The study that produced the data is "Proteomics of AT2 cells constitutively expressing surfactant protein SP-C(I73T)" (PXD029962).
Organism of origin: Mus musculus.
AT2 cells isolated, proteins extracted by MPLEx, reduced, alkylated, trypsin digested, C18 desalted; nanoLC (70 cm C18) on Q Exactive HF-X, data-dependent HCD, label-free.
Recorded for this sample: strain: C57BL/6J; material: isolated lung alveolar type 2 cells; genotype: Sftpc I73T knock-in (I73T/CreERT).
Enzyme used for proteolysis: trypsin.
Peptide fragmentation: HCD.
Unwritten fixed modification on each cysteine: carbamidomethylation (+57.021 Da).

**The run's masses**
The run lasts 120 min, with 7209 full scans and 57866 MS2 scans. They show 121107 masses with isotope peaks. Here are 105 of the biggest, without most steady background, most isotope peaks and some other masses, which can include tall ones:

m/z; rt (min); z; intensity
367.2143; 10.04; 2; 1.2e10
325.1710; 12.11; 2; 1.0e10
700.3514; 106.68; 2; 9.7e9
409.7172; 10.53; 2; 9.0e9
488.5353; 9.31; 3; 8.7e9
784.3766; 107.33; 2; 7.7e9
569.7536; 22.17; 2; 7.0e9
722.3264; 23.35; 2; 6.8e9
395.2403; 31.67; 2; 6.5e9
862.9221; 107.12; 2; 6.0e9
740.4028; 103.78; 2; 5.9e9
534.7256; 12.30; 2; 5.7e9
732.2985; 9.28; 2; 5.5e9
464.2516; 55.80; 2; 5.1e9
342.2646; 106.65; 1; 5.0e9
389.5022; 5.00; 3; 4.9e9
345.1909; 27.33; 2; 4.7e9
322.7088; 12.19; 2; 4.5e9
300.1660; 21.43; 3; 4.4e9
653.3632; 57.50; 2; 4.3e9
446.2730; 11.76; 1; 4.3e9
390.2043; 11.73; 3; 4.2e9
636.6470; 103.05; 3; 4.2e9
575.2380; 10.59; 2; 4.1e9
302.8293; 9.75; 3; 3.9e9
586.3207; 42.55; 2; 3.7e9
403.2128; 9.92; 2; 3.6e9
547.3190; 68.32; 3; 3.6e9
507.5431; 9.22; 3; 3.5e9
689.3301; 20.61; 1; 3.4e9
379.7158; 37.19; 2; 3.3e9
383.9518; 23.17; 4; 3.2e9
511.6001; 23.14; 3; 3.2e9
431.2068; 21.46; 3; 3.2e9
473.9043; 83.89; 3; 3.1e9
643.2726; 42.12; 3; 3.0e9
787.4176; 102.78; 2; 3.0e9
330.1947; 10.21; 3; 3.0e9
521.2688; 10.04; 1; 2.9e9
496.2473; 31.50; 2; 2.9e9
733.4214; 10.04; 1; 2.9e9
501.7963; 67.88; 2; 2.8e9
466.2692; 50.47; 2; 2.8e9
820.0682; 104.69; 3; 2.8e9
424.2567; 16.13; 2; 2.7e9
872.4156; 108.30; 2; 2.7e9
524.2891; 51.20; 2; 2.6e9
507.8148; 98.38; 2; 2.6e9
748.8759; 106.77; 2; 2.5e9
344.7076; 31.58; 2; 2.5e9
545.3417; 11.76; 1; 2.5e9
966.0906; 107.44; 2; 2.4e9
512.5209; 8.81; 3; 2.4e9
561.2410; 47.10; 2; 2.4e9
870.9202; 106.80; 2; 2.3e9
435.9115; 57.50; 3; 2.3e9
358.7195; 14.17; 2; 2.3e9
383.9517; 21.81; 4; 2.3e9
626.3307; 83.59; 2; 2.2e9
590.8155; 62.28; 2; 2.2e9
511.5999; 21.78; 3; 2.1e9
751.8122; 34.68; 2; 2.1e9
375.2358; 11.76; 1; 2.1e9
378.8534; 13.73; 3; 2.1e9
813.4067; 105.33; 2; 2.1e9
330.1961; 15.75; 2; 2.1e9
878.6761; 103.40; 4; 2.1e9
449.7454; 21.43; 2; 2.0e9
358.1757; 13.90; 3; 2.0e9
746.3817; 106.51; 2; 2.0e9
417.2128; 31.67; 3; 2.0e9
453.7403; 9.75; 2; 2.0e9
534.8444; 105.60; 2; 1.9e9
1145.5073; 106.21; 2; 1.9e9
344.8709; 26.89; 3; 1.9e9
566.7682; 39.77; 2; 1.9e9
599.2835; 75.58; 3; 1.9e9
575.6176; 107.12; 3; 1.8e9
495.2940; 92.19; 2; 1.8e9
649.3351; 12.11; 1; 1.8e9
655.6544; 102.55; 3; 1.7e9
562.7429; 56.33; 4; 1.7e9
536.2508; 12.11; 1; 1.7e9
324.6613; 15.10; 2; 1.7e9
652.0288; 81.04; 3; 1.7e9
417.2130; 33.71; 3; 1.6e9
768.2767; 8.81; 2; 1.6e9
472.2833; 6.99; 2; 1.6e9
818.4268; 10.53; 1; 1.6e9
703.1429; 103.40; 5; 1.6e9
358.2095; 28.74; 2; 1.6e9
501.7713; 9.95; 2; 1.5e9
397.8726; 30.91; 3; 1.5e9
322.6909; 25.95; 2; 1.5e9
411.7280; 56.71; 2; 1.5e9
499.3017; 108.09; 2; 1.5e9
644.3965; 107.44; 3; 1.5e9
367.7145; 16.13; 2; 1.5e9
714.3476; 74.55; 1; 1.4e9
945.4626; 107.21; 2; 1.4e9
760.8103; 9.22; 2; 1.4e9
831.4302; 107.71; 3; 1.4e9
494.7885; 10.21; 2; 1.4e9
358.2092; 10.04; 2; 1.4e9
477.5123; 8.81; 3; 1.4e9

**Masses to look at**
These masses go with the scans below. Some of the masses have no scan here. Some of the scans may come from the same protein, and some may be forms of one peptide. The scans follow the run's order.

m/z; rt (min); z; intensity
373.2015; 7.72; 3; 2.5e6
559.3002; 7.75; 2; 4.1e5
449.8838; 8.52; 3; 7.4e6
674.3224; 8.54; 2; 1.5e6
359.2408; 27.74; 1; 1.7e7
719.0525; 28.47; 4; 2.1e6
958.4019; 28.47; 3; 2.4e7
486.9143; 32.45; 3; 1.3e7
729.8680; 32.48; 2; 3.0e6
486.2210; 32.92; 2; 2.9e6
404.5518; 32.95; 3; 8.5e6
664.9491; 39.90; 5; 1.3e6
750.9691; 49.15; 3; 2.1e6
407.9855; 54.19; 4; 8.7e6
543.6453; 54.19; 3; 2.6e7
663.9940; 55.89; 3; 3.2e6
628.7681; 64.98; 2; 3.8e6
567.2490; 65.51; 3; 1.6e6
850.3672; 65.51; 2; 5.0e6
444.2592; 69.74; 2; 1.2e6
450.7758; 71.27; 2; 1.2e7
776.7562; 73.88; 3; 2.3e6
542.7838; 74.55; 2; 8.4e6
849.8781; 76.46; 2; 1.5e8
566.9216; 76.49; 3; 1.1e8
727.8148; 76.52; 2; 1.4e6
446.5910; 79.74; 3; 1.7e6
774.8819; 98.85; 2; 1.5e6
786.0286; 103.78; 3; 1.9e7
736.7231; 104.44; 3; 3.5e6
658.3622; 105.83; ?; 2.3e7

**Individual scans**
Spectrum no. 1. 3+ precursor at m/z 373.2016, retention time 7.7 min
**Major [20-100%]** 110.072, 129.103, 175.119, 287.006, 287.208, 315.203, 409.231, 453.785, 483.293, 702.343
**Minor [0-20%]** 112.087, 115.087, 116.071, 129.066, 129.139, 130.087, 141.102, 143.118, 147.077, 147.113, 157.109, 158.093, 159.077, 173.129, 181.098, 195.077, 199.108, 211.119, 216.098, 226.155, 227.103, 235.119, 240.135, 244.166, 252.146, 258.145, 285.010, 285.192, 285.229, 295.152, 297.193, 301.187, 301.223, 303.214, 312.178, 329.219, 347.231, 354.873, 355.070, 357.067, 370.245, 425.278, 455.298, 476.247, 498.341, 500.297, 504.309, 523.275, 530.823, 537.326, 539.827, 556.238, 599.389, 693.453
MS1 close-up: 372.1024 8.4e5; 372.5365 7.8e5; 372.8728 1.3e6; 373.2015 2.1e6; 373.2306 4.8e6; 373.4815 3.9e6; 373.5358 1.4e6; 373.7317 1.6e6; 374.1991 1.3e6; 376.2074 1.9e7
Peak assignments:
129.103 → y1-18
130.087 → y1-17
147.077 → a2
147.113 → y1
258.145 → y2-17
476.247 → y4
702.343 → y6
Peptide call: SSLKPESNQK, 0.90
From: Uncharacterized protein C1orf87 homolog (Gm12695, A2AGB2)

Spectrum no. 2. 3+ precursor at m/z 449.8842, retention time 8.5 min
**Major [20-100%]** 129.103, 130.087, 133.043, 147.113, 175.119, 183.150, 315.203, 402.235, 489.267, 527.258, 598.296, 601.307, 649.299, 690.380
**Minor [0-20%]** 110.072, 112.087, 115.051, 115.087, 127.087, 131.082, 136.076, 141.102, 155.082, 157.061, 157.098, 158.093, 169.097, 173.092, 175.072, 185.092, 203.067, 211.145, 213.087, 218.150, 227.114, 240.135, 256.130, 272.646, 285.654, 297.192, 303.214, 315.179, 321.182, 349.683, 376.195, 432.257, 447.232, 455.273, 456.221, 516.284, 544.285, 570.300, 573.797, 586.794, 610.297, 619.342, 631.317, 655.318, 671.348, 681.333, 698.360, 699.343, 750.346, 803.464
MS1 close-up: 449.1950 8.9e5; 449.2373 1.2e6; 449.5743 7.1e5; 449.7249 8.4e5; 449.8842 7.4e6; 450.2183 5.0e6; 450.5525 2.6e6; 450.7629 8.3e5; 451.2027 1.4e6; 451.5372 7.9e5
Peak assignments:
112.087 → imm R-17
129.103 → y1-18
130.087 → y1-17
131.082 → a2
133.043 → imm C(cam)
141.102 → int PA-28
147.113 → y1
155.082 → int AT-18
157.061 → int SS-18
157.098 → int SP-28
158.093 → b3^2
169.097 → int PA
173.092 → int AT
175.072 → int SS
185.092 → int SP
213.087 → int PD
218.150 → y2
256.130 → int SPA
297.192 → y3-18
315.179 → b3
315.203 → y3
402.235 → y4
456.221 → int SRPD
489.267 → y5
527.258 → b5
570.300 → a6
598.296 → b6
649.299 → y6
671.348 → a7
681.333 → b7-18
699.343 → b7
750.346 → y7
Peptide call: ASRPDATCSSPAK, 0.99
From: Chondroadherin (Chad, O55226)

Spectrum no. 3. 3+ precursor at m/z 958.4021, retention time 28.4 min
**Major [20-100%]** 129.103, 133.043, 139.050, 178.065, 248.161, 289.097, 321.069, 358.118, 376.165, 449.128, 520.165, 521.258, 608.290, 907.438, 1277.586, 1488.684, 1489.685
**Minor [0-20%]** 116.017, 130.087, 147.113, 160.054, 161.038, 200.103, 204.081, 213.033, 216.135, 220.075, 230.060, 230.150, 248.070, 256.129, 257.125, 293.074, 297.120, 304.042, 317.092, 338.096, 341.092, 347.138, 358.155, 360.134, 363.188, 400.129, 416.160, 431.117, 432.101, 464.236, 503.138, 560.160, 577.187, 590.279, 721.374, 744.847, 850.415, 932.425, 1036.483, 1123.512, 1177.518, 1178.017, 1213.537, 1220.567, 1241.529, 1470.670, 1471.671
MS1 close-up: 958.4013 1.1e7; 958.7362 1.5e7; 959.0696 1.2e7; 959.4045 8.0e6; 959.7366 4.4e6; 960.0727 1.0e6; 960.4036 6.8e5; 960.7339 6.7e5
Peak assignments:
129.103 → y1-18
130.087 → y1-17
133.043 → a1
147.113 → y1
200.103 → int QA
216.135 → int SK
220.075 → int CS-28
230.060 → int CS-18
230.150 → y2-18
248.070 → int CS
248.161 → y2
257.125 → int QAG
289.097 → int CQ
293.074 → a2
321.069 → b2
347.138 → int SVC
358.155 → int CSK-18
360.134 → int CQA
363.188 → y3
376.165 → int CSK
431.117 → b3-18
432.101 → b3-17
449.128 → b3
464.236 → y4
503.138 → b4-17
520.165 → b4
521.258 → y5
560.160 → b5-17
577.187 → b5
590.279 → y6-18
608.290 → y6
721.374 → y7
744.847 → y15^2
850.415 → y8
907.438 → y9
932.425 → y18^2
1036.483 → y10
1123.512 → y11
1177.518 → y23^2
1178.017 → y23^2 M+1
1220.567 → y12
1277.586 → y13
1470.670 → y15-18
1471.671 → y15-18 M+1
1488.684 → y15
1489.685 → y15 M+1
Peptide call: CCQAGCSSVCSKPNGPSEGELSGTDTK, 0.99
From: WAP four-disulfide core domain protein 2 (Wfdc2, Q9DAU7)

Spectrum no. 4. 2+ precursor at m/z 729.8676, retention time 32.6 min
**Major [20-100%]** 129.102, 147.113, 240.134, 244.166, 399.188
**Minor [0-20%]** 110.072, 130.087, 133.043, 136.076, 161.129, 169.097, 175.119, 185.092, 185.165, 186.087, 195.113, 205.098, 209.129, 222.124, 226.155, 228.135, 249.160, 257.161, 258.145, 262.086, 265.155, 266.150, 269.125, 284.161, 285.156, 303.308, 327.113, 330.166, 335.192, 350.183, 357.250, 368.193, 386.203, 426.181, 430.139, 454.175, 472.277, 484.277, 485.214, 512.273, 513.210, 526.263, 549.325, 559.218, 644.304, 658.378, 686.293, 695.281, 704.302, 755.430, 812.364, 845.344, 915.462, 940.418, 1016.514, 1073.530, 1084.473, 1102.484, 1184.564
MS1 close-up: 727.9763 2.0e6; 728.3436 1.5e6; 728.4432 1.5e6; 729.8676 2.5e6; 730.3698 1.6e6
Peak assignments:
129.102 → y1-18
130.087 → y1-17
133.043 → imm C(cam)
147.113 → y1
185.092 → int PS
186.087 → int QG
226.155 → y2-18
240.134 → b2-18
244.166 → y2
257.161 → int KQ
258.145 → b2
262.086 → int TC
266.150 → int PSV-18
284.161 → int PSV
357.250 → y3
368.193 → b3-18
386.203 → b3
399.188 → int PSVD
472.277 → y4
512.273 → int PSVDI
526.263 → b5-18
658.378 → y6
686.293 → b6-18
704.302 → b6
755.430 → y7
915.462 → y8
1016.514 → y9
1073.530 → y10
1084.473 → b10-18
1102.484 → b10
1184.564 → y11-17
Peptide call: EKQGTCPSVDIPK, 0.99
From: WAP four-disulfide core domain protein 2 (Wfdc2, Q9DAU7)

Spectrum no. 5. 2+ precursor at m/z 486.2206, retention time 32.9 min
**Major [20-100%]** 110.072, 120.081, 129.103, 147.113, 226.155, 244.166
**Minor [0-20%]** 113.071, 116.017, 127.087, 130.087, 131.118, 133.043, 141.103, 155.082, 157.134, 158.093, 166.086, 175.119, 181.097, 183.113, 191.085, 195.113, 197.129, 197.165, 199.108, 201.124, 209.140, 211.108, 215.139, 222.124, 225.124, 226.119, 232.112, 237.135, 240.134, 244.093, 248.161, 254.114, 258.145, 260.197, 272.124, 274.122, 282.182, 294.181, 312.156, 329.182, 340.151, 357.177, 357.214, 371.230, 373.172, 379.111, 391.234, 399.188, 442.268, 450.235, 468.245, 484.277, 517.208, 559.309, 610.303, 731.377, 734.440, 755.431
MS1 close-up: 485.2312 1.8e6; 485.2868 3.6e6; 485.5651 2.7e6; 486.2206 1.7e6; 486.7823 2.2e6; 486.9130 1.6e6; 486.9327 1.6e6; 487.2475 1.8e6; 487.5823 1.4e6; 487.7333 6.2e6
Peak assignments:
120.081 → imm F
133.043 → imm C(cam)
155.082 → b2-64
166.086 → y1
191.085 → a2
294.181 → y2
379.111 → b3
391.234 → y3
517.208 → b5-64
Peptide call: M(+15.99)ACTTPKF, 0.90
From: WAP four-disulfide core domain protein 2 (Wfdc2, Q9DAU7)

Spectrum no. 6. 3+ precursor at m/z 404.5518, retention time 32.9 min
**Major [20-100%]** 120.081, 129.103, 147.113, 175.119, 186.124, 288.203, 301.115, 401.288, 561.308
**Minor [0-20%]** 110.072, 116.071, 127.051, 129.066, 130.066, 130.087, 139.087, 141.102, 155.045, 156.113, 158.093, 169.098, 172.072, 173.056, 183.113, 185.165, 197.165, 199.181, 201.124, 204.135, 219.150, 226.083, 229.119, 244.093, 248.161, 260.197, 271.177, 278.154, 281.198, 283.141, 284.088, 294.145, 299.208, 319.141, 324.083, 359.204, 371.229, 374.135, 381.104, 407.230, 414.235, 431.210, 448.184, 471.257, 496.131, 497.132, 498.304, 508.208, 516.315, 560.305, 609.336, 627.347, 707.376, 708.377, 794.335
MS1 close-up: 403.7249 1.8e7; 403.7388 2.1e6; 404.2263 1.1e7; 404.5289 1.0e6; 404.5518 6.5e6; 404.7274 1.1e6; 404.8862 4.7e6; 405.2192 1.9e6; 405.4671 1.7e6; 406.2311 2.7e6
Peak assignments:
141.102 → b3-18^2
158.093 → y1-17
169.098 → b2-17
175.119 → y1
186.124 → b2
271.177 → y2-17
281.198 → b3-18
288.203 → y2
299.208 → b3
401.288 → y3
414.235 → b4
471.257 → b5
498.304 → y4-18
516.315 → y4
609.336 → y5-18
627.347 → y5
794.335 → b8-17
Peptide call: GKLDGNQ(-17.03)DLIR, 0.65; or GKLDGN(-17.03)QDLIR, 0.10
These differ only in where the modification sits.
From: Isocitrate dehydrogenase [NADP], mitochondrial (Idh2, P54071), if the peptide is right

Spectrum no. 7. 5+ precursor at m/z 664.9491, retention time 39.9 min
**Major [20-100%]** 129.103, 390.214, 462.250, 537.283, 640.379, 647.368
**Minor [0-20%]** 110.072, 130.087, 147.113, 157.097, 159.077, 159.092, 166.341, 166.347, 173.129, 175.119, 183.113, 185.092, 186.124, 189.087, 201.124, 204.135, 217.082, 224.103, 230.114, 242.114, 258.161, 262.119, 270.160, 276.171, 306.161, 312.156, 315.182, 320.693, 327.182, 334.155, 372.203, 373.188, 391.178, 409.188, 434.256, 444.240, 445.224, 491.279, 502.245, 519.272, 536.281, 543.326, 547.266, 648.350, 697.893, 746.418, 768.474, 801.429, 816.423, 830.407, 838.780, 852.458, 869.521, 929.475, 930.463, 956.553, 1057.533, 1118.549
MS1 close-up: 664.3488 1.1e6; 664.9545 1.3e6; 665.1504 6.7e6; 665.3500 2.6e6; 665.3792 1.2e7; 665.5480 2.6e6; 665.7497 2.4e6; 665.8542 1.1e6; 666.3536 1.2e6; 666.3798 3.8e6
Peak assignments:
110.072 → imm H
173.129 → a2
175.119 → y1
183.113 → b2-18
201.124 → b2
312.156 → b3-18
320.693 → y6^2
543.326 → y5
640.379 → y6
697.893 → y14^2
746.418 → y15^2
768.474 → y7
801.429 → y24^3
869.521 → y8
956.553 → y9
Peptide call: LSETGTTTQSAGLDHTTKPPGGQVSTKPPAVTR, 0.90
From: WAP four-disulfide core domain protein 2 (Wfdc2, Q9DAU7)

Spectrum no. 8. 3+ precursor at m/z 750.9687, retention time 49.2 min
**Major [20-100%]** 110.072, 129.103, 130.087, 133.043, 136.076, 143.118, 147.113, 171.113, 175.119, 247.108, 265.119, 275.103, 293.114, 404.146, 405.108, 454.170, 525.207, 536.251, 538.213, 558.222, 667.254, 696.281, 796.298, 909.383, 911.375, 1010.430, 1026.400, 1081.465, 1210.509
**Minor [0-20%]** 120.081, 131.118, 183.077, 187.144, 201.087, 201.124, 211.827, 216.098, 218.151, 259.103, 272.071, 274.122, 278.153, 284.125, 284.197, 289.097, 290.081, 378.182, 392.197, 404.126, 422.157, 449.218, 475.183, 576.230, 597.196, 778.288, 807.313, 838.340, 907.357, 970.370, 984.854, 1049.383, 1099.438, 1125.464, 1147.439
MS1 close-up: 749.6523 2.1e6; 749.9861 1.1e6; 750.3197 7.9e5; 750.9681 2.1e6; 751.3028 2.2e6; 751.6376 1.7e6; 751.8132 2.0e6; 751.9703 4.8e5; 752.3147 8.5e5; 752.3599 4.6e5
Peak assignments:
129.103 → y1-18
130.087 → y1-17
133.043 → imm C(cam)
143.118 → a2
147.113 → y1
171.113 → b2
259.103 → int SGN
278.153 → y2
284.197 → b3
392.197 → y3
404.126 → int DQC
449.218 → y4
536.251 → y5
696.281 → y6
807.313 → y7-17
838.340 → b7
911.375 → y8
1026.400 → y9
1125.464 → y10
Peptide call: LGLCEDQCQVDSQCSGNMK plus a sodium ion in place of a proton (+21.982 Da), site not determined, 0.90
From: WAP four-disulfide core domain protein 2 (Wfdc2, Q9DAU7)

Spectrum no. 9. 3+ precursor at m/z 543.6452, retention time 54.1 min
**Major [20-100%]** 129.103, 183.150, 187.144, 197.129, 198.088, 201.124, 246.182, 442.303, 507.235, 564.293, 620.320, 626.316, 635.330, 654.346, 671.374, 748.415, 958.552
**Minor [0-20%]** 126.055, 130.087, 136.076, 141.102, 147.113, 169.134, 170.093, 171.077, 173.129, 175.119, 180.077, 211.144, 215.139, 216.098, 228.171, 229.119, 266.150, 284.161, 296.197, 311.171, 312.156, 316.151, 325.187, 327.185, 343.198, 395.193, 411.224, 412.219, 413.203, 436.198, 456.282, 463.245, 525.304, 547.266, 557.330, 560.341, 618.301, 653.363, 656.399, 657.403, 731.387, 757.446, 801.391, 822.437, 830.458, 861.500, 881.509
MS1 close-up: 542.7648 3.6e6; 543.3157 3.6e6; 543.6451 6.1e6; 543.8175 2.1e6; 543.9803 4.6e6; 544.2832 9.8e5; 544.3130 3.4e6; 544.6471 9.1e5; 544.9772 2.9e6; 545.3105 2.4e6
Peak assignments:
129.103 → y1-18
130.087 → y1-17
147.113 → y1
173.129 → int LS-28
198.088 → int SQ-18
201.124 → int LS
211.144 → b2-17
216.098 → int SQ
228.171 → b2
229.119 → int DL
316.151 → int DLS
325.187 → b3-18
327.185 → b6-18^2
343.198 → b3
456.282 → b4
463.245 → y3
525.304 → b5-18
547.266 → y4-17
564.293 → y4
618.301 → y5-17
635.330 → y5
653.363 → b6-18
654.346 → b6-17
671.374 → b6
731.387 → y6-17
748.415 → y6
861.500 → y7
881.509 → b8
958.552 → y8
Peptide call: KVDLSQPLIATCRK, 0.99
From: Thiosulfate sulfurtransferase (Tst, P52196)

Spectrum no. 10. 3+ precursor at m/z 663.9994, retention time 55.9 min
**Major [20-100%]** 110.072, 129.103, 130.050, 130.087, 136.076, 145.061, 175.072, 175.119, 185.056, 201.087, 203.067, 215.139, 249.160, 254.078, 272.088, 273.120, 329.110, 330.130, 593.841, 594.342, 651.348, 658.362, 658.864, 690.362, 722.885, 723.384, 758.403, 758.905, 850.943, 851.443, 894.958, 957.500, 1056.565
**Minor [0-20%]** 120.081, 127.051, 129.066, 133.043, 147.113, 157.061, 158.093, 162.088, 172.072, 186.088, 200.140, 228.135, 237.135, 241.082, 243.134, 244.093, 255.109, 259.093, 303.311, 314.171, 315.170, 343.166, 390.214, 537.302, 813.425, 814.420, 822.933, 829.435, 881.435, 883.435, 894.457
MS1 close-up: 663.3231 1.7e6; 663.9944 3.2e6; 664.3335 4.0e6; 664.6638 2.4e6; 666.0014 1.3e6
Peak assignments:
158.093 → y1-17
175.072 → a2
175.119 → y1
185.056 → b2-18
203.067 → b2
255.109 → int SGQ-18
272.088 → b3-18
273.120 → int SGQ
329.110 → b4-18
330.130 → int AEE
537.302 → y9^2
593.841 → y10^2
594.342 → y10^2 M+1
658.362 → y11^2
658.864 → y11^2 M+1
690.362 → y6
722.885 → y12^2
723.384 → y12^2 M+1
758.403 → y13^2
758.905 → y13^2 M+1
813.425 → y14-18^2
829.435 → y7-17
850.943 → y15^2
851.443 → y15^2 M+1
894.457 → y16^2
894.958 → y16^2 M+1
957.500 → y8-17
1056.565 → y9-17
Peptide call: DSSGQAEEIVQRPSVMTR, 0.90
From: Uncharacterized protein C1orf87 homolog (Gm12695, A2AGB2)

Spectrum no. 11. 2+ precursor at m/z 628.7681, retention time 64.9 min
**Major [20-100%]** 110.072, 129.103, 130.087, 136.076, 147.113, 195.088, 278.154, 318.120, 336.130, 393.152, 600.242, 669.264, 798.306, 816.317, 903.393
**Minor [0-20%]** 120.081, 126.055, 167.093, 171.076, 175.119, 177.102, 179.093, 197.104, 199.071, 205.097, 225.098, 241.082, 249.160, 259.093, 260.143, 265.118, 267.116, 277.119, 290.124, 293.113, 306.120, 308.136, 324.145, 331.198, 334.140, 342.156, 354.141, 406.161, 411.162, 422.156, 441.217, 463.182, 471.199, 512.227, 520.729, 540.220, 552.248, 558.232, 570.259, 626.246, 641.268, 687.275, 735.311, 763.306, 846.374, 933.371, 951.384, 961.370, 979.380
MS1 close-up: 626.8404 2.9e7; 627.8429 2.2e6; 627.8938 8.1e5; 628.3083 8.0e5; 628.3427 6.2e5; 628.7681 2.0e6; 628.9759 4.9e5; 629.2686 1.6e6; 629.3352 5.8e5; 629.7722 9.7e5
Peak assignments:
110.072 → imm H
120.081 → imm F
129.103 → y1-18
130.087 → y1-17
136.076 → imm Y
147.113 → y1
167.093 → int HG-28
177.102 → int GF-28
195.088 → int HG
197.104 → int SH-28
199.071 → b2-18
205.097 → int GF
225.098 → int SH
241.082 → int EE-18
259.093 → int EE
260.143 → y2-18
265.118 → int EY-28
277.119 → int FE
278.154 → y2
293.113 → int EY
334.140 → int GFE
336.130 → b3-18
342.156 → int HGF
354.141 → b3
393.152 → b4-18
406.161 → int FEE
411.162 → b4
422.156 → int EEY
441.217 → y3
463.182 → int GFEE
471.199 → int HGFE
520.729 → y8^2
540.220 → b5-18
552.248 → y4-18
558.232 → b5
570.259 → y4
669.264 → b6-18
687.275 → b6
798.306 → b7-18
816.317 → b7
846.374 → y6
903.393 → y7
951.384 → a8
961.370 → b8-18
979.380 → b8
Peptide call: ESHGFEEYMK, 0.99
From: Fatty acid-binding protein 5 (Fabp5, Q05816)

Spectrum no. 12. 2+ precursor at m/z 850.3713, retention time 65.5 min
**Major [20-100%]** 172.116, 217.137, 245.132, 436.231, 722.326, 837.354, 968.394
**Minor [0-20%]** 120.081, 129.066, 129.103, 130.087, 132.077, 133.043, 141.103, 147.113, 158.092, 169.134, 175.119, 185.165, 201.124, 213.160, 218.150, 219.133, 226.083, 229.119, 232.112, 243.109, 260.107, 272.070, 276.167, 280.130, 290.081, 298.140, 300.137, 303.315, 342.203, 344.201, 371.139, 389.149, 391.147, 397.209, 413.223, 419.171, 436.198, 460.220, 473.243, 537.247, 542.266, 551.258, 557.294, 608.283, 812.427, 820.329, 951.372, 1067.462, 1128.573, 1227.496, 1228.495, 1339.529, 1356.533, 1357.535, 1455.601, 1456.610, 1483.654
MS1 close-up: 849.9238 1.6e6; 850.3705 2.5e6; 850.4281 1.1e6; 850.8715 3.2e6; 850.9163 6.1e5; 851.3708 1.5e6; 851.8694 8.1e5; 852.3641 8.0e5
Peak assignments:
133.043 → imm C(cam)
158.092 → y1-17
175.119 → y1
185.165 → int IV-28
201.124 → int VE-28
213.160 → int IV
217.137 → a2
229.119 → int VE
232.112 → int CV-28
245.132 → b2
260.107 → int CV
272.070 → int EC-18
276.167 → y2
290.081 → int EC
342.203 → int IVE
344.201 → b3
371.139 → int VEC-18
389.149 → int VEC
391.147 → int CVM
419.171 → y3-17
436.198 → y3
473.243 → b4
537.247 → y4
608.283 → y5
722.326 → y6
820.329 → y7-17
837.354 → y7
951.372 → y8-17
968.394 → y8
1067.462 → y9
1227.496 → y10
1228.495 → y10 M+1
1356.533 → y11
1455.601 → y12
Peptide call: MIVECVMN(+0.98)NATCTR, 0.95
From: Fatty acid-binding protein 5 (Fabp5, Q05816)

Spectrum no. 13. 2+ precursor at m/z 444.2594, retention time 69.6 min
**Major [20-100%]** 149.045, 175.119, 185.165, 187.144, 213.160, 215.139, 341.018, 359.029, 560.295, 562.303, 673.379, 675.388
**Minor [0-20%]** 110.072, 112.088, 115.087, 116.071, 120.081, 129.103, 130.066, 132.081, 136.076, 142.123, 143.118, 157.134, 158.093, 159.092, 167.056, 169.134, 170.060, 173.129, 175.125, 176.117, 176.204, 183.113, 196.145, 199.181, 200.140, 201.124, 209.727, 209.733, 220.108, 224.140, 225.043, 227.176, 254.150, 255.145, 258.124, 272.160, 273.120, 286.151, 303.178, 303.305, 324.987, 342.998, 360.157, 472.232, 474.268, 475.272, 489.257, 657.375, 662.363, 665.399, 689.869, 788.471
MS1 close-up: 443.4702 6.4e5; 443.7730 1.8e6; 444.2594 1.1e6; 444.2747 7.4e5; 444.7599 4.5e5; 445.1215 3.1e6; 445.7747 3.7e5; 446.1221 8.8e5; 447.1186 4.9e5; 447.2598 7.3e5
Peak assignments:
112.088 → imm R-17
158.093 → y1-17
159.092 → imm W
175.119 → y1
187.144 → a2
215.139 → b2
286.151 → y2-17
303.178 → y2
472.232 → y3-17
489.257 → y3
560.295 → y4
673.379 → y5
Peptide call: TLLAWQR, 0.99
From: Phospholipase B-like 1 (Plbd1, Q8VCI0)

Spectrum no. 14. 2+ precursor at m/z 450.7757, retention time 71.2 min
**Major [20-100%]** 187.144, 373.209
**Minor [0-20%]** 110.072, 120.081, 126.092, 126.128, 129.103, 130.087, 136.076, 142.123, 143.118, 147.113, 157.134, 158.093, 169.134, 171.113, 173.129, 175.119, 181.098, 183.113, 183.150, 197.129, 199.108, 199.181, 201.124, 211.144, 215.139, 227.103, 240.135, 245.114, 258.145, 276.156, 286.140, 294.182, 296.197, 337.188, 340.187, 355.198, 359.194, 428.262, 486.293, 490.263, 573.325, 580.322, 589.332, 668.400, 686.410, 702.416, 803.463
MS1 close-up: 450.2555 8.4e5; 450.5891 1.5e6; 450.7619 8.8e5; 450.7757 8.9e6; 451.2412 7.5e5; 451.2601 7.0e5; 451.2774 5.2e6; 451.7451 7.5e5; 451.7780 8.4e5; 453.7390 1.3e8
Peak assignments:
129.103 → y1-18
130.087 → y1-17
147.113 → y1
173.129 → int LS-28
183.113 → int LS-18
183.150 → int LP-28
187.144 → a2
197.129 → b2-18
199.108 → int PE-28
201.124 → int LS
211.144 → int LP
215.139 → b2
227.103 → int PE
258.145 → y2-18
276.156 → y2
340.187 → int LPE
355.198 → y3-18
373.209 → y3
486.293 → y4
573.325 → y5
668.400 → y6-18
686.410 → y6
Peptide call: TLLSLPEK, 0.99
From: Cell cycle and apoptosis regulator protein 2 (Ccar2, Q8VDP4)

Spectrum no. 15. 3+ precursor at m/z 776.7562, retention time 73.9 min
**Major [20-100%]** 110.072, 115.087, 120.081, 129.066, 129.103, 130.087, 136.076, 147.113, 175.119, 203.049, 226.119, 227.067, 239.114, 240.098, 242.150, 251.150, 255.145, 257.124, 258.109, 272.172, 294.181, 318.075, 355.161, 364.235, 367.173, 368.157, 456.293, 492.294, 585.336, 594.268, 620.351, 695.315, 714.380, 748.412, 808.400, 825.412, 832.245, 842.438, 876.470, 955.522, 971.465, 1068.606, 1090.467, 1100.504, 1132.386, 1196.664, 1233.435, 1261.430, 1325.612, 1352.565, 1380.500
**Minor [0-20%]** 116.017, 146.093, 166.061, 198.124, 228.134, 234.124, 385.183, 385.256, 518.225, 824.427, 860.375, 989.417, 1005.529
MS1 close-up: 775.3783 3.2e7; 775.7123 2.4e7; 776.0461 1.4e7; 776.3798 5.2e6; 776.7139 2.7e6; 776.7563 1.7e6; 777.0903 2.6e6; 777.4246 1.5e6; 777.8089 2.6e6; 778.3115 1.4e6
Peak assignments:
110.072 → imm H
175.119 → y1
251.150 → b2
255.145 → y2-17
272.172 → y2
364.235 → b3
385.183 → int QQQ
385.256 → y3
456.293 → y4
492.294 → b4
585.336 → y5
620.351 → b5
714.380 → y6
748.412 → b6
824.427 → y7-18
825.412 → y7-17
842.438 → y7
876.470 → b7
955.522 → y8
1068.606 → y9
1196.664 → y10
Peptide call: IHLQQQQQQQLLQEEALPR, 0.99
From: LIM domain-containing protein 1 (Limd1, Q9QXD8)
Likely interfering peptide: LNPQEYLTSTACR (2+, m/z 776.88): b2 228.134, y5 594.268, y6 695.315, y7 808.400, y8 971.465, y9 1100.504, y11 1325.612

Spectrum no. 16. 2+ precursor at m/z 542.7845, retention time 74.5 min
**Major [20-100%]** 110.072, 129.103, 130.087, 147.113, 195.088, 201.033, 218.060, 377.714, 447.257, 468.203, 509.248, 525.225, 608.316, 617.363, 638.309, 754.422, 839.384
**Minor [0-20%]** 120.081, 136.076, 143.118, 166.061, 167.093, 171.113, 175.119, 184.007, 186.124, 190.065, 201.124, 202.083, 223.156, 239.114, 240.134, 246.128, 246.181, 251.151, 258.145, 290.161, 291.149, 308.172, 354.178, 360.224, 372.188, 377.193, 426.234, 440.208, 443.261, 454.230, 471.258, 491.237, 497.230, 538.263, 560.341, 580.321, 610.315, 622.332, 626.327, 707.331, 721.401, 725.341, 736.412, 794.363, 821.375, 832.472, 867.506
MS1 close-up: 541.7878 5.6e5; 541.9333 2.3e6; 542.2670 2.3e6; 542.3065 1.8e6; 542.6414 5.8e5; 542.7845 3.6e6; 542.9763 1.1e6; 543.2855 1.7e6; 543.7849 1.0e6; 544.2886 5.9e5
Peak assignments:
110.072 → imm H
129.103 → y1-18
130.087 → y1-17
143.118 → int GL-28
147.113 → y1
167.093 → int HG-28
171.113 → int GL
190.065 → a2
195.088 → int HG
201.124 → int LS
202.083 → int SN
218.060 → b2
223.156 → int IH-28
240.134 → int GLS-18
246.181 → y2
251.151 → int IH
258.145 → int GLS
308.172 → int IHG
360.224 → y3
372.188 → int GLSN
377.714 → y7^2
440.208 → a4
447.257 → y4
468.203 → b4
497.230 → a5
525.225 → b5
560.341 → y5
610.315 → a6
617.363 → y6
638.309 → b6
707.331 → b7-18
725.341 → b7
736.412 → y7-18
754.422 → y7
821.375 → b8-18
839.384 → b8
867.506 → y8
Peptide call: GCIHGLSNVK, 0.99
From: Isocitrate dehydrogenase [NADP], mitochondrial (Idh2, P54071)

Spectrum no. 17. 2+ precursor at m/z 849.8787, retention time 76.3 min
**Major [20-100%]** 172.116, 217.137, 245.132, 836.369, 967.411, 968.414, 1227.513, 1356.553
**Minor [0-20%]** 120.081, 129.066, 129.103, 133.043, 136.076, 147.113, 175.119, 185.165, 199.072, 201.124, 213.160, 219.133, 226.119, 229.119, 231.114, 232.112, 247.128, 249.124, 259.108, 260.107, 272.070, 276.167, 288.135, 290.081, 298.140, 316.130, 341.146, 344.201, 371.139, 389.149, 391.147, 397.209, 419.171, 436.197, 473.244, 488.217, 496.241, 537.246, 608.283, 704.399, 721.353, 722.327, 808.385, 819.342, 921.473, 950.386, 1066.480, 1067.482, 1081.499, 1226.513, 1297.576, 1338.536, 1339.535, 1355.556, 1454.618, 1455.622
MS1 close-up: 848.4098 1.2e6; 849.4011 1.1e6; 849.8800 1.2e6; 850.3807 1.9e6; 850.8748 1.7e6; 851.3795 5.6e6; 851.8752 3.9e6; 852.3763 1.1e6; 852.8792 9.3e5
Against scan 12, this peptide measures about 0.99 Da lighter. Recurring here: that scan's b3, b4, y1, y2, y3, y4, y5 and y6. Moved by the same mass: scan 12's y7 to 836.369, y8 to 967.411, y9 to 1066.480, y10 to 1226.513, y11 to 1355.556.
Peak assignments:
133.043 → imm C(cam)
175.119 → y1
185.165 → int IV-28
201.124 → int VE-28
213.160 → int IV
217.137 → a2
229.119 → int VE
232.112 → int CV-28
245.132 → b2
260.107 → int CV
272.070 → int EC-18
276.167 → y2
290.081 → int EC
344.201 → b3
371.139 → int VEC-18
389.149 → int VEC
391.147 → int CVM
419.171 → y3-17
436.197 → y3
473.244 → b4
488.217 → int VECV
537.246 → y4
608.283 → y5
722.327 → y6
819.342 → y7-17
836.369 → y7
950.386 → y8-17
967.411 → y8
968.414 → y8 M+1
1066.480 → y9
1067.482 → y9 M+1
1226.513 → y10
1338.536 → y11-17
1339.535 → y11-17 M+1
1355.556 → y11
1454.618 → y12
Peptide call: MIVECVMNNATCTR, 0.99
From: Fatty acid-binding protein 5 (Fabp5, Q05816)

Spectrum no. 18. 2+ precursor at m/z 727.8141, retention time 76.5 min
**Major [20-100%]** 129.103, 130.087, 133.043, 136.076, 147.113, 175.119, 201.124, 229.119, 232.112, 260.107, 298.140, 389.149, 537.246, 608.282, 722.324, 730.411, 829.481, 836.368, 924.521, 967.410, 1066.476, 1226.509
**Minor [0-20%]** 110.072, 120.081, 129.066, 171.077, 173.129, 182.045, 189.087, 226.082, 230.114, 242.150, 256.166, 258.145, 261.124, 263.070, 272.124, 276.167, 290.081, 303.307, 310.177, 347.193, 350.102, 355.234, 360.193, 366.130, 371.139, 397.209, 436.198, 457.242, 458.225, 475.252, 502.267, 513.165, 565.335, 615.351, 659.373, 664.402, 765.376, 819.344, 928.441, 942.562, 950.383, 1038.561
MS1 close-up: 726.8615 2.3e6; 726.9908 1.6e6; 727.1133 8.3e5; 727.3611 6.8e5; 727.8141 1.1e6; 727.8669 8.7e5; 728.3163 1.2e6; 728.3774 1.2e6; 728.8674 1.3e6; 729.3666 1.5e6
Compared with scan 17, this peptide measures about 244.13 Da lighter. The peaks in common include scan 17's y3, y4, y5, y6, y7, y8, y9 and y10. Moved by the same mass: scan 17's b4 to 229.119 (b2 here).
Peak assignments:
133.043 → imm C(cam)
175.119 → y1
201.124 → a2
229.119 → b2
276.167 → y2
371.139 → b3-18
389.149 → b3
436.198 → y3
537.246 → y4
608.282 → y5
722.324 → y6
819.344 → y7-17
836.368 → y7
950.383 → y8-17
967.410 → y8
1066.476 → y9
1226.509 → y10
Peptide call: VECVMNNATCTR, 0.99
From: Fatty acid-binding protein 5 (Fabp5, Q05816)

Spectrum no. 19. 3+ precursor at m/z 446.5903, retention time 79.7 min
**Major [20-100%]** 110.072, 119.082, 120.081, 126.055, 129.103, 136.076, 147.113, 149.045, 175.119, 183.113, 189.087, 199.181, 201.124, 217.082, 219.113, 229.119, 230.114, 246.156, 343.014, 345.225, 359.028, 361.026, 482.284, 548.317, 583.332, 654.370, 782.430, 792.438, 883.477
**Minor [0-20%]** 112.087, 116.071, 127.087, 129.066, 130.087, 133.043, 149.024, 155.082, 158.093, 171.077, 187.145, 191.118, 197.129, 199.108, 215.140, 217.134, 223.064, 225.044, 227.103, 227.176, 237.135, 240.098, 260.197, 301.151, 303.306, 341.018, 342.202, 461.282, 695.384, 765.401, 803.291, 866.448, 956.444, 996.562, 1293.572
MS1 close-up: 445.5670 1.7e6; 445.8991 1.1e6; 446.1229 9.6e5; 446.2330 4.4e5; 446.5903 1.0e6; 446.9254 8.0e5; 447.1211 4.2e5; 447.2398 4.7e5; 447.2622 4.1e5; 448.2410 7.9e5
Peak assignments:
110.072 → imm H
112.087 → imm R-17
158.093 → y1-17
175.119 → y1
201.124 → a2
229.119 → b2
246.156 → y2
301.151 → int TQA
342.202 → b3
345.225 → y3
482.284 → y4
583.332 → y5
654.370 → y6
765.401 → y7-17
782.430 → y7
866.448 → y8-17
883.477 → y8
996.562 → y9
Peptide call: LDLLTQATHVAR, 0.99
From: Tectonic-2 (Tctn2, Q2MV57)

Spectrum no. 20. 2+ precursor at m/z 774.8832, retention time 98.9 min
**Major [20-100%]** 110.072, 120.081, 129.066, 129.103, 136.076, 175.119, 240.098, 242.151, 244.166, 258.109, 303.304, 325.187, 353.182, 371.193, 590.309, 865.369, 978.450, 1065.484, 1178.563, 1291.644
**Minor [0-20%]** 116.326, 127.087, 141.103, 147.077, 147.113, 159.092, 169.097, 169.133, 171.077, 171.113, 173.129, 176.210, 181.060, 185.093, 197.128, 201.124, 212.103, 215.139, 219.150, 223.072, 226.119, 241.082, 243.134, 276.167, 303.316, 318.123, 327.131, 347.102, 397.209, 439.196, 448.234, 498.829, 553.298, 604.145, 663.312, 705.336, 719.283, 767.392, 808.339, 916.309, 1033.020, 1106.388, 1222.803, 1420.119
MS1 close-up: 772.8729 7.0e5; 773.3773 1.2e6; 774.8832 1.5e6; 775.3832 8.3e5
Peak assignments:
173.129 → int LS-28
175.119 → y1
201.124 → int LS
240.098 → b2-18
241.082 → b2-17
242.151 → int QL
258.109 → b2
318.123 → y2-17
347.102 → int CDA
353.182 → b3-18
371.193 → b3
448.234 → y3
553.298 → b5-18
590.309 → y5
705.336 → y6
865.369 → y7
978.450 → y8
1065.484 → y9
1178.563 → y10
1291.644 → y11
Peptide call: EQLLSICDAALCR, 0.99
From: Single-strand selective monofunctional uracil DNA glycosylase (Smug1, Q6P5C5)

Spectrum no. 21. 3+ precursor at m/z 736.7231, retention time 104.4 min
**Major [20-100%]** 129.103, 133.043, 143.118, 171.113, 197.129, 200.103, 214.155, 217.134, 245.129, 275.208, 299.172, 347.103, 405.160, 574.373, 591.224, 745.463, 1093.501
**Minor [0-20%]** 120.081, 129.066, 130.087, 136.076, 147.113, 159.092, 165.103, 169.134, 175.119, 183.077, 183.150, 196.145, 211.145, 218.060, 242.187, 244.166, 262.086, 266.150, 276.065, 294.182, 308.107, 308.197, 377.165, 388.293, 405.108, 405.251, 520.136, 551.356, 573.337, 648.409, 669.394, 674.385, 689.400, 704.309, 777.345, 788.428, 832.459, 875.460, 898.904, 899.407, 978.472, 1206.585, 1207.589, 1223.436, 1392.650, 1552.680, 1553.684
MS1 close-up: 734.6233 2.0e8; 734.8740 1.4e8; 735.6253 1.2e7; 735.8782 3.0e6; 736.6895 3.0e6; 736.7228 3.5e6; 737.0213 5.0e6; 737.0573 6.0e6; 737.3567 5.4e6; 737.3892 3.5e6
Peak assignments:
133.043 → imm C(cam)
136.076 → imm Y
175.119 → y1
242.187 → b2
573.337 → y5
669.394 → b6
674.385 → y6
788.428 → y7
832.459 → b7
875.460 → y8
Peptide call: KLENALYLCDLSNTGVLER, 0.90
From: Uncharacterized protein C1orf87 homolog (Gm12695, A2AGB2)

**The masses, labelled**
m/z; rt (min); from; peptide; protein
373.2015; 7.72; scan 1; SSLKPESNQK; Gm12695
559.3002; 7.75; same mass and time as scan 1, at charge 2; SSLKPESNQK; Gm12695
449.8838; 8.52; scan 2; ASRPDATCSSPAK; Chad
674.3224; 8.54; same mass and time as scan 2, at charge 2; ASRPDATCSSPAK; Chad
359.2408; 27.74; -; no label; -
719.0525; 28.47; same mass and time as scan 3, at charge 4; CCQAGCSSVCSKPNGPSEGELSGTDTK; Wfdc2
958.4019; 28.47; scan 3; CCQAGCSSVCSKPNGPSEGELSGTDTK; Wfdc2
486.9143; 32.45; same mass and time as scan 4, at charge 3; EKQGTCPSVDIPK; Wfdc2
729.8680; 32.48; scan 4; EKQGTCPSVDIPK; Wfdc2
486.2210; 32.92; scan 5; M(+15.99)ACTTPKF; Wfdc2
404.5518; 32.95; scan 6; GKLDGNQ(-17.03)DLIR (uncertain); Idh2, if the peptide is right
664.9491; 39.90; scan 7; LSETGTTTQSAGLDHTTKPPGGQVSTKPPAVTR; Wfdc2
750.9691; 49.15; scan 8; LGLCEDQCQVDSQCSGNMK and a sodium ion in place of a proton (+21.982 Da), position not fixed by the fragments; Wfdc2
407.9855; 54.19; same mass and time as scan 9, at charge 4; KVDLSQPLIATCRK; Tst
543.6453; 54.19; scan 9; KVDLSQPLIATCRK; Tst
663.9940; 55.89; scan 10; DSSGQAEEIVQRPSVMTR; Gm12695
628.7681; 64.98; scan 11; ESHGFEEYMK; Fabp5
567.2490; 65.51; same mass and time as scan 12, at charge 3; MIVECVMN(+0.98)NATCTR; Fabp5
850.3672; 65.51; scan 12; MIVECVMN(+0.98)NATCTR; Fabp5
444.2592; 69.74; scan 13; TLLAWQR; Plbd1
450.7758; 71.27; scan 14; TLLSLPEK; Ccar2
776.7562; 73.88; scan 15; IHLQQQQQQQLLQEEALPR; Limd1
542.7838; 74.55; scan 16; GCIHGLSNVK; Idh2
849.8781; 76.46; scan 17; MIVECVMNNATCTR; Fabp5
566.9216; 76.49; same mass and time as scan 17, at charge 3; MIVECVMNNATCTR; Fabp5
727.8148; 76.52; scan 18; VECVMNNATCTR; Fabp5
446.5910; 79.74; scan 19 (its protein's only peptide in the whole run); LDLLTQATHVAR; Tctn2 (rests on one peptide)
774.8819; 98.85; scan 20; EQLLSICDAALCR; Smug1
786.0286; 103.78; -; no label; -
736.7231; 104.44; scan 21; KLENALYLCDLSNTGVLER; Gm12695
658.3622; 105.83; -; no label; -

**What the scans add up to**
- Scans 1, 10 and 21: 3 peptides of Uncharacterized protein C1orf87 homolog (Gm12695, A2AGB2). These scans cover residues 91-100, 155-172 and 479-497 of its 545 residues.
- Scans 3, 4, 5, 7 and 8: 5 peptides of WAP four-disulfide core domain protein 2 (Wfdc2, Q9DAU7). These scans cover residues 61-120, 127-158 and 167-174 of its 174 residues.
- Scans 11, 12, 17 and 18: 3 peptides of Fatty acid-binding protein 5 (Fabp5, Q05816). These scans cover residues 15-24 and 116-129 of its 135 residues.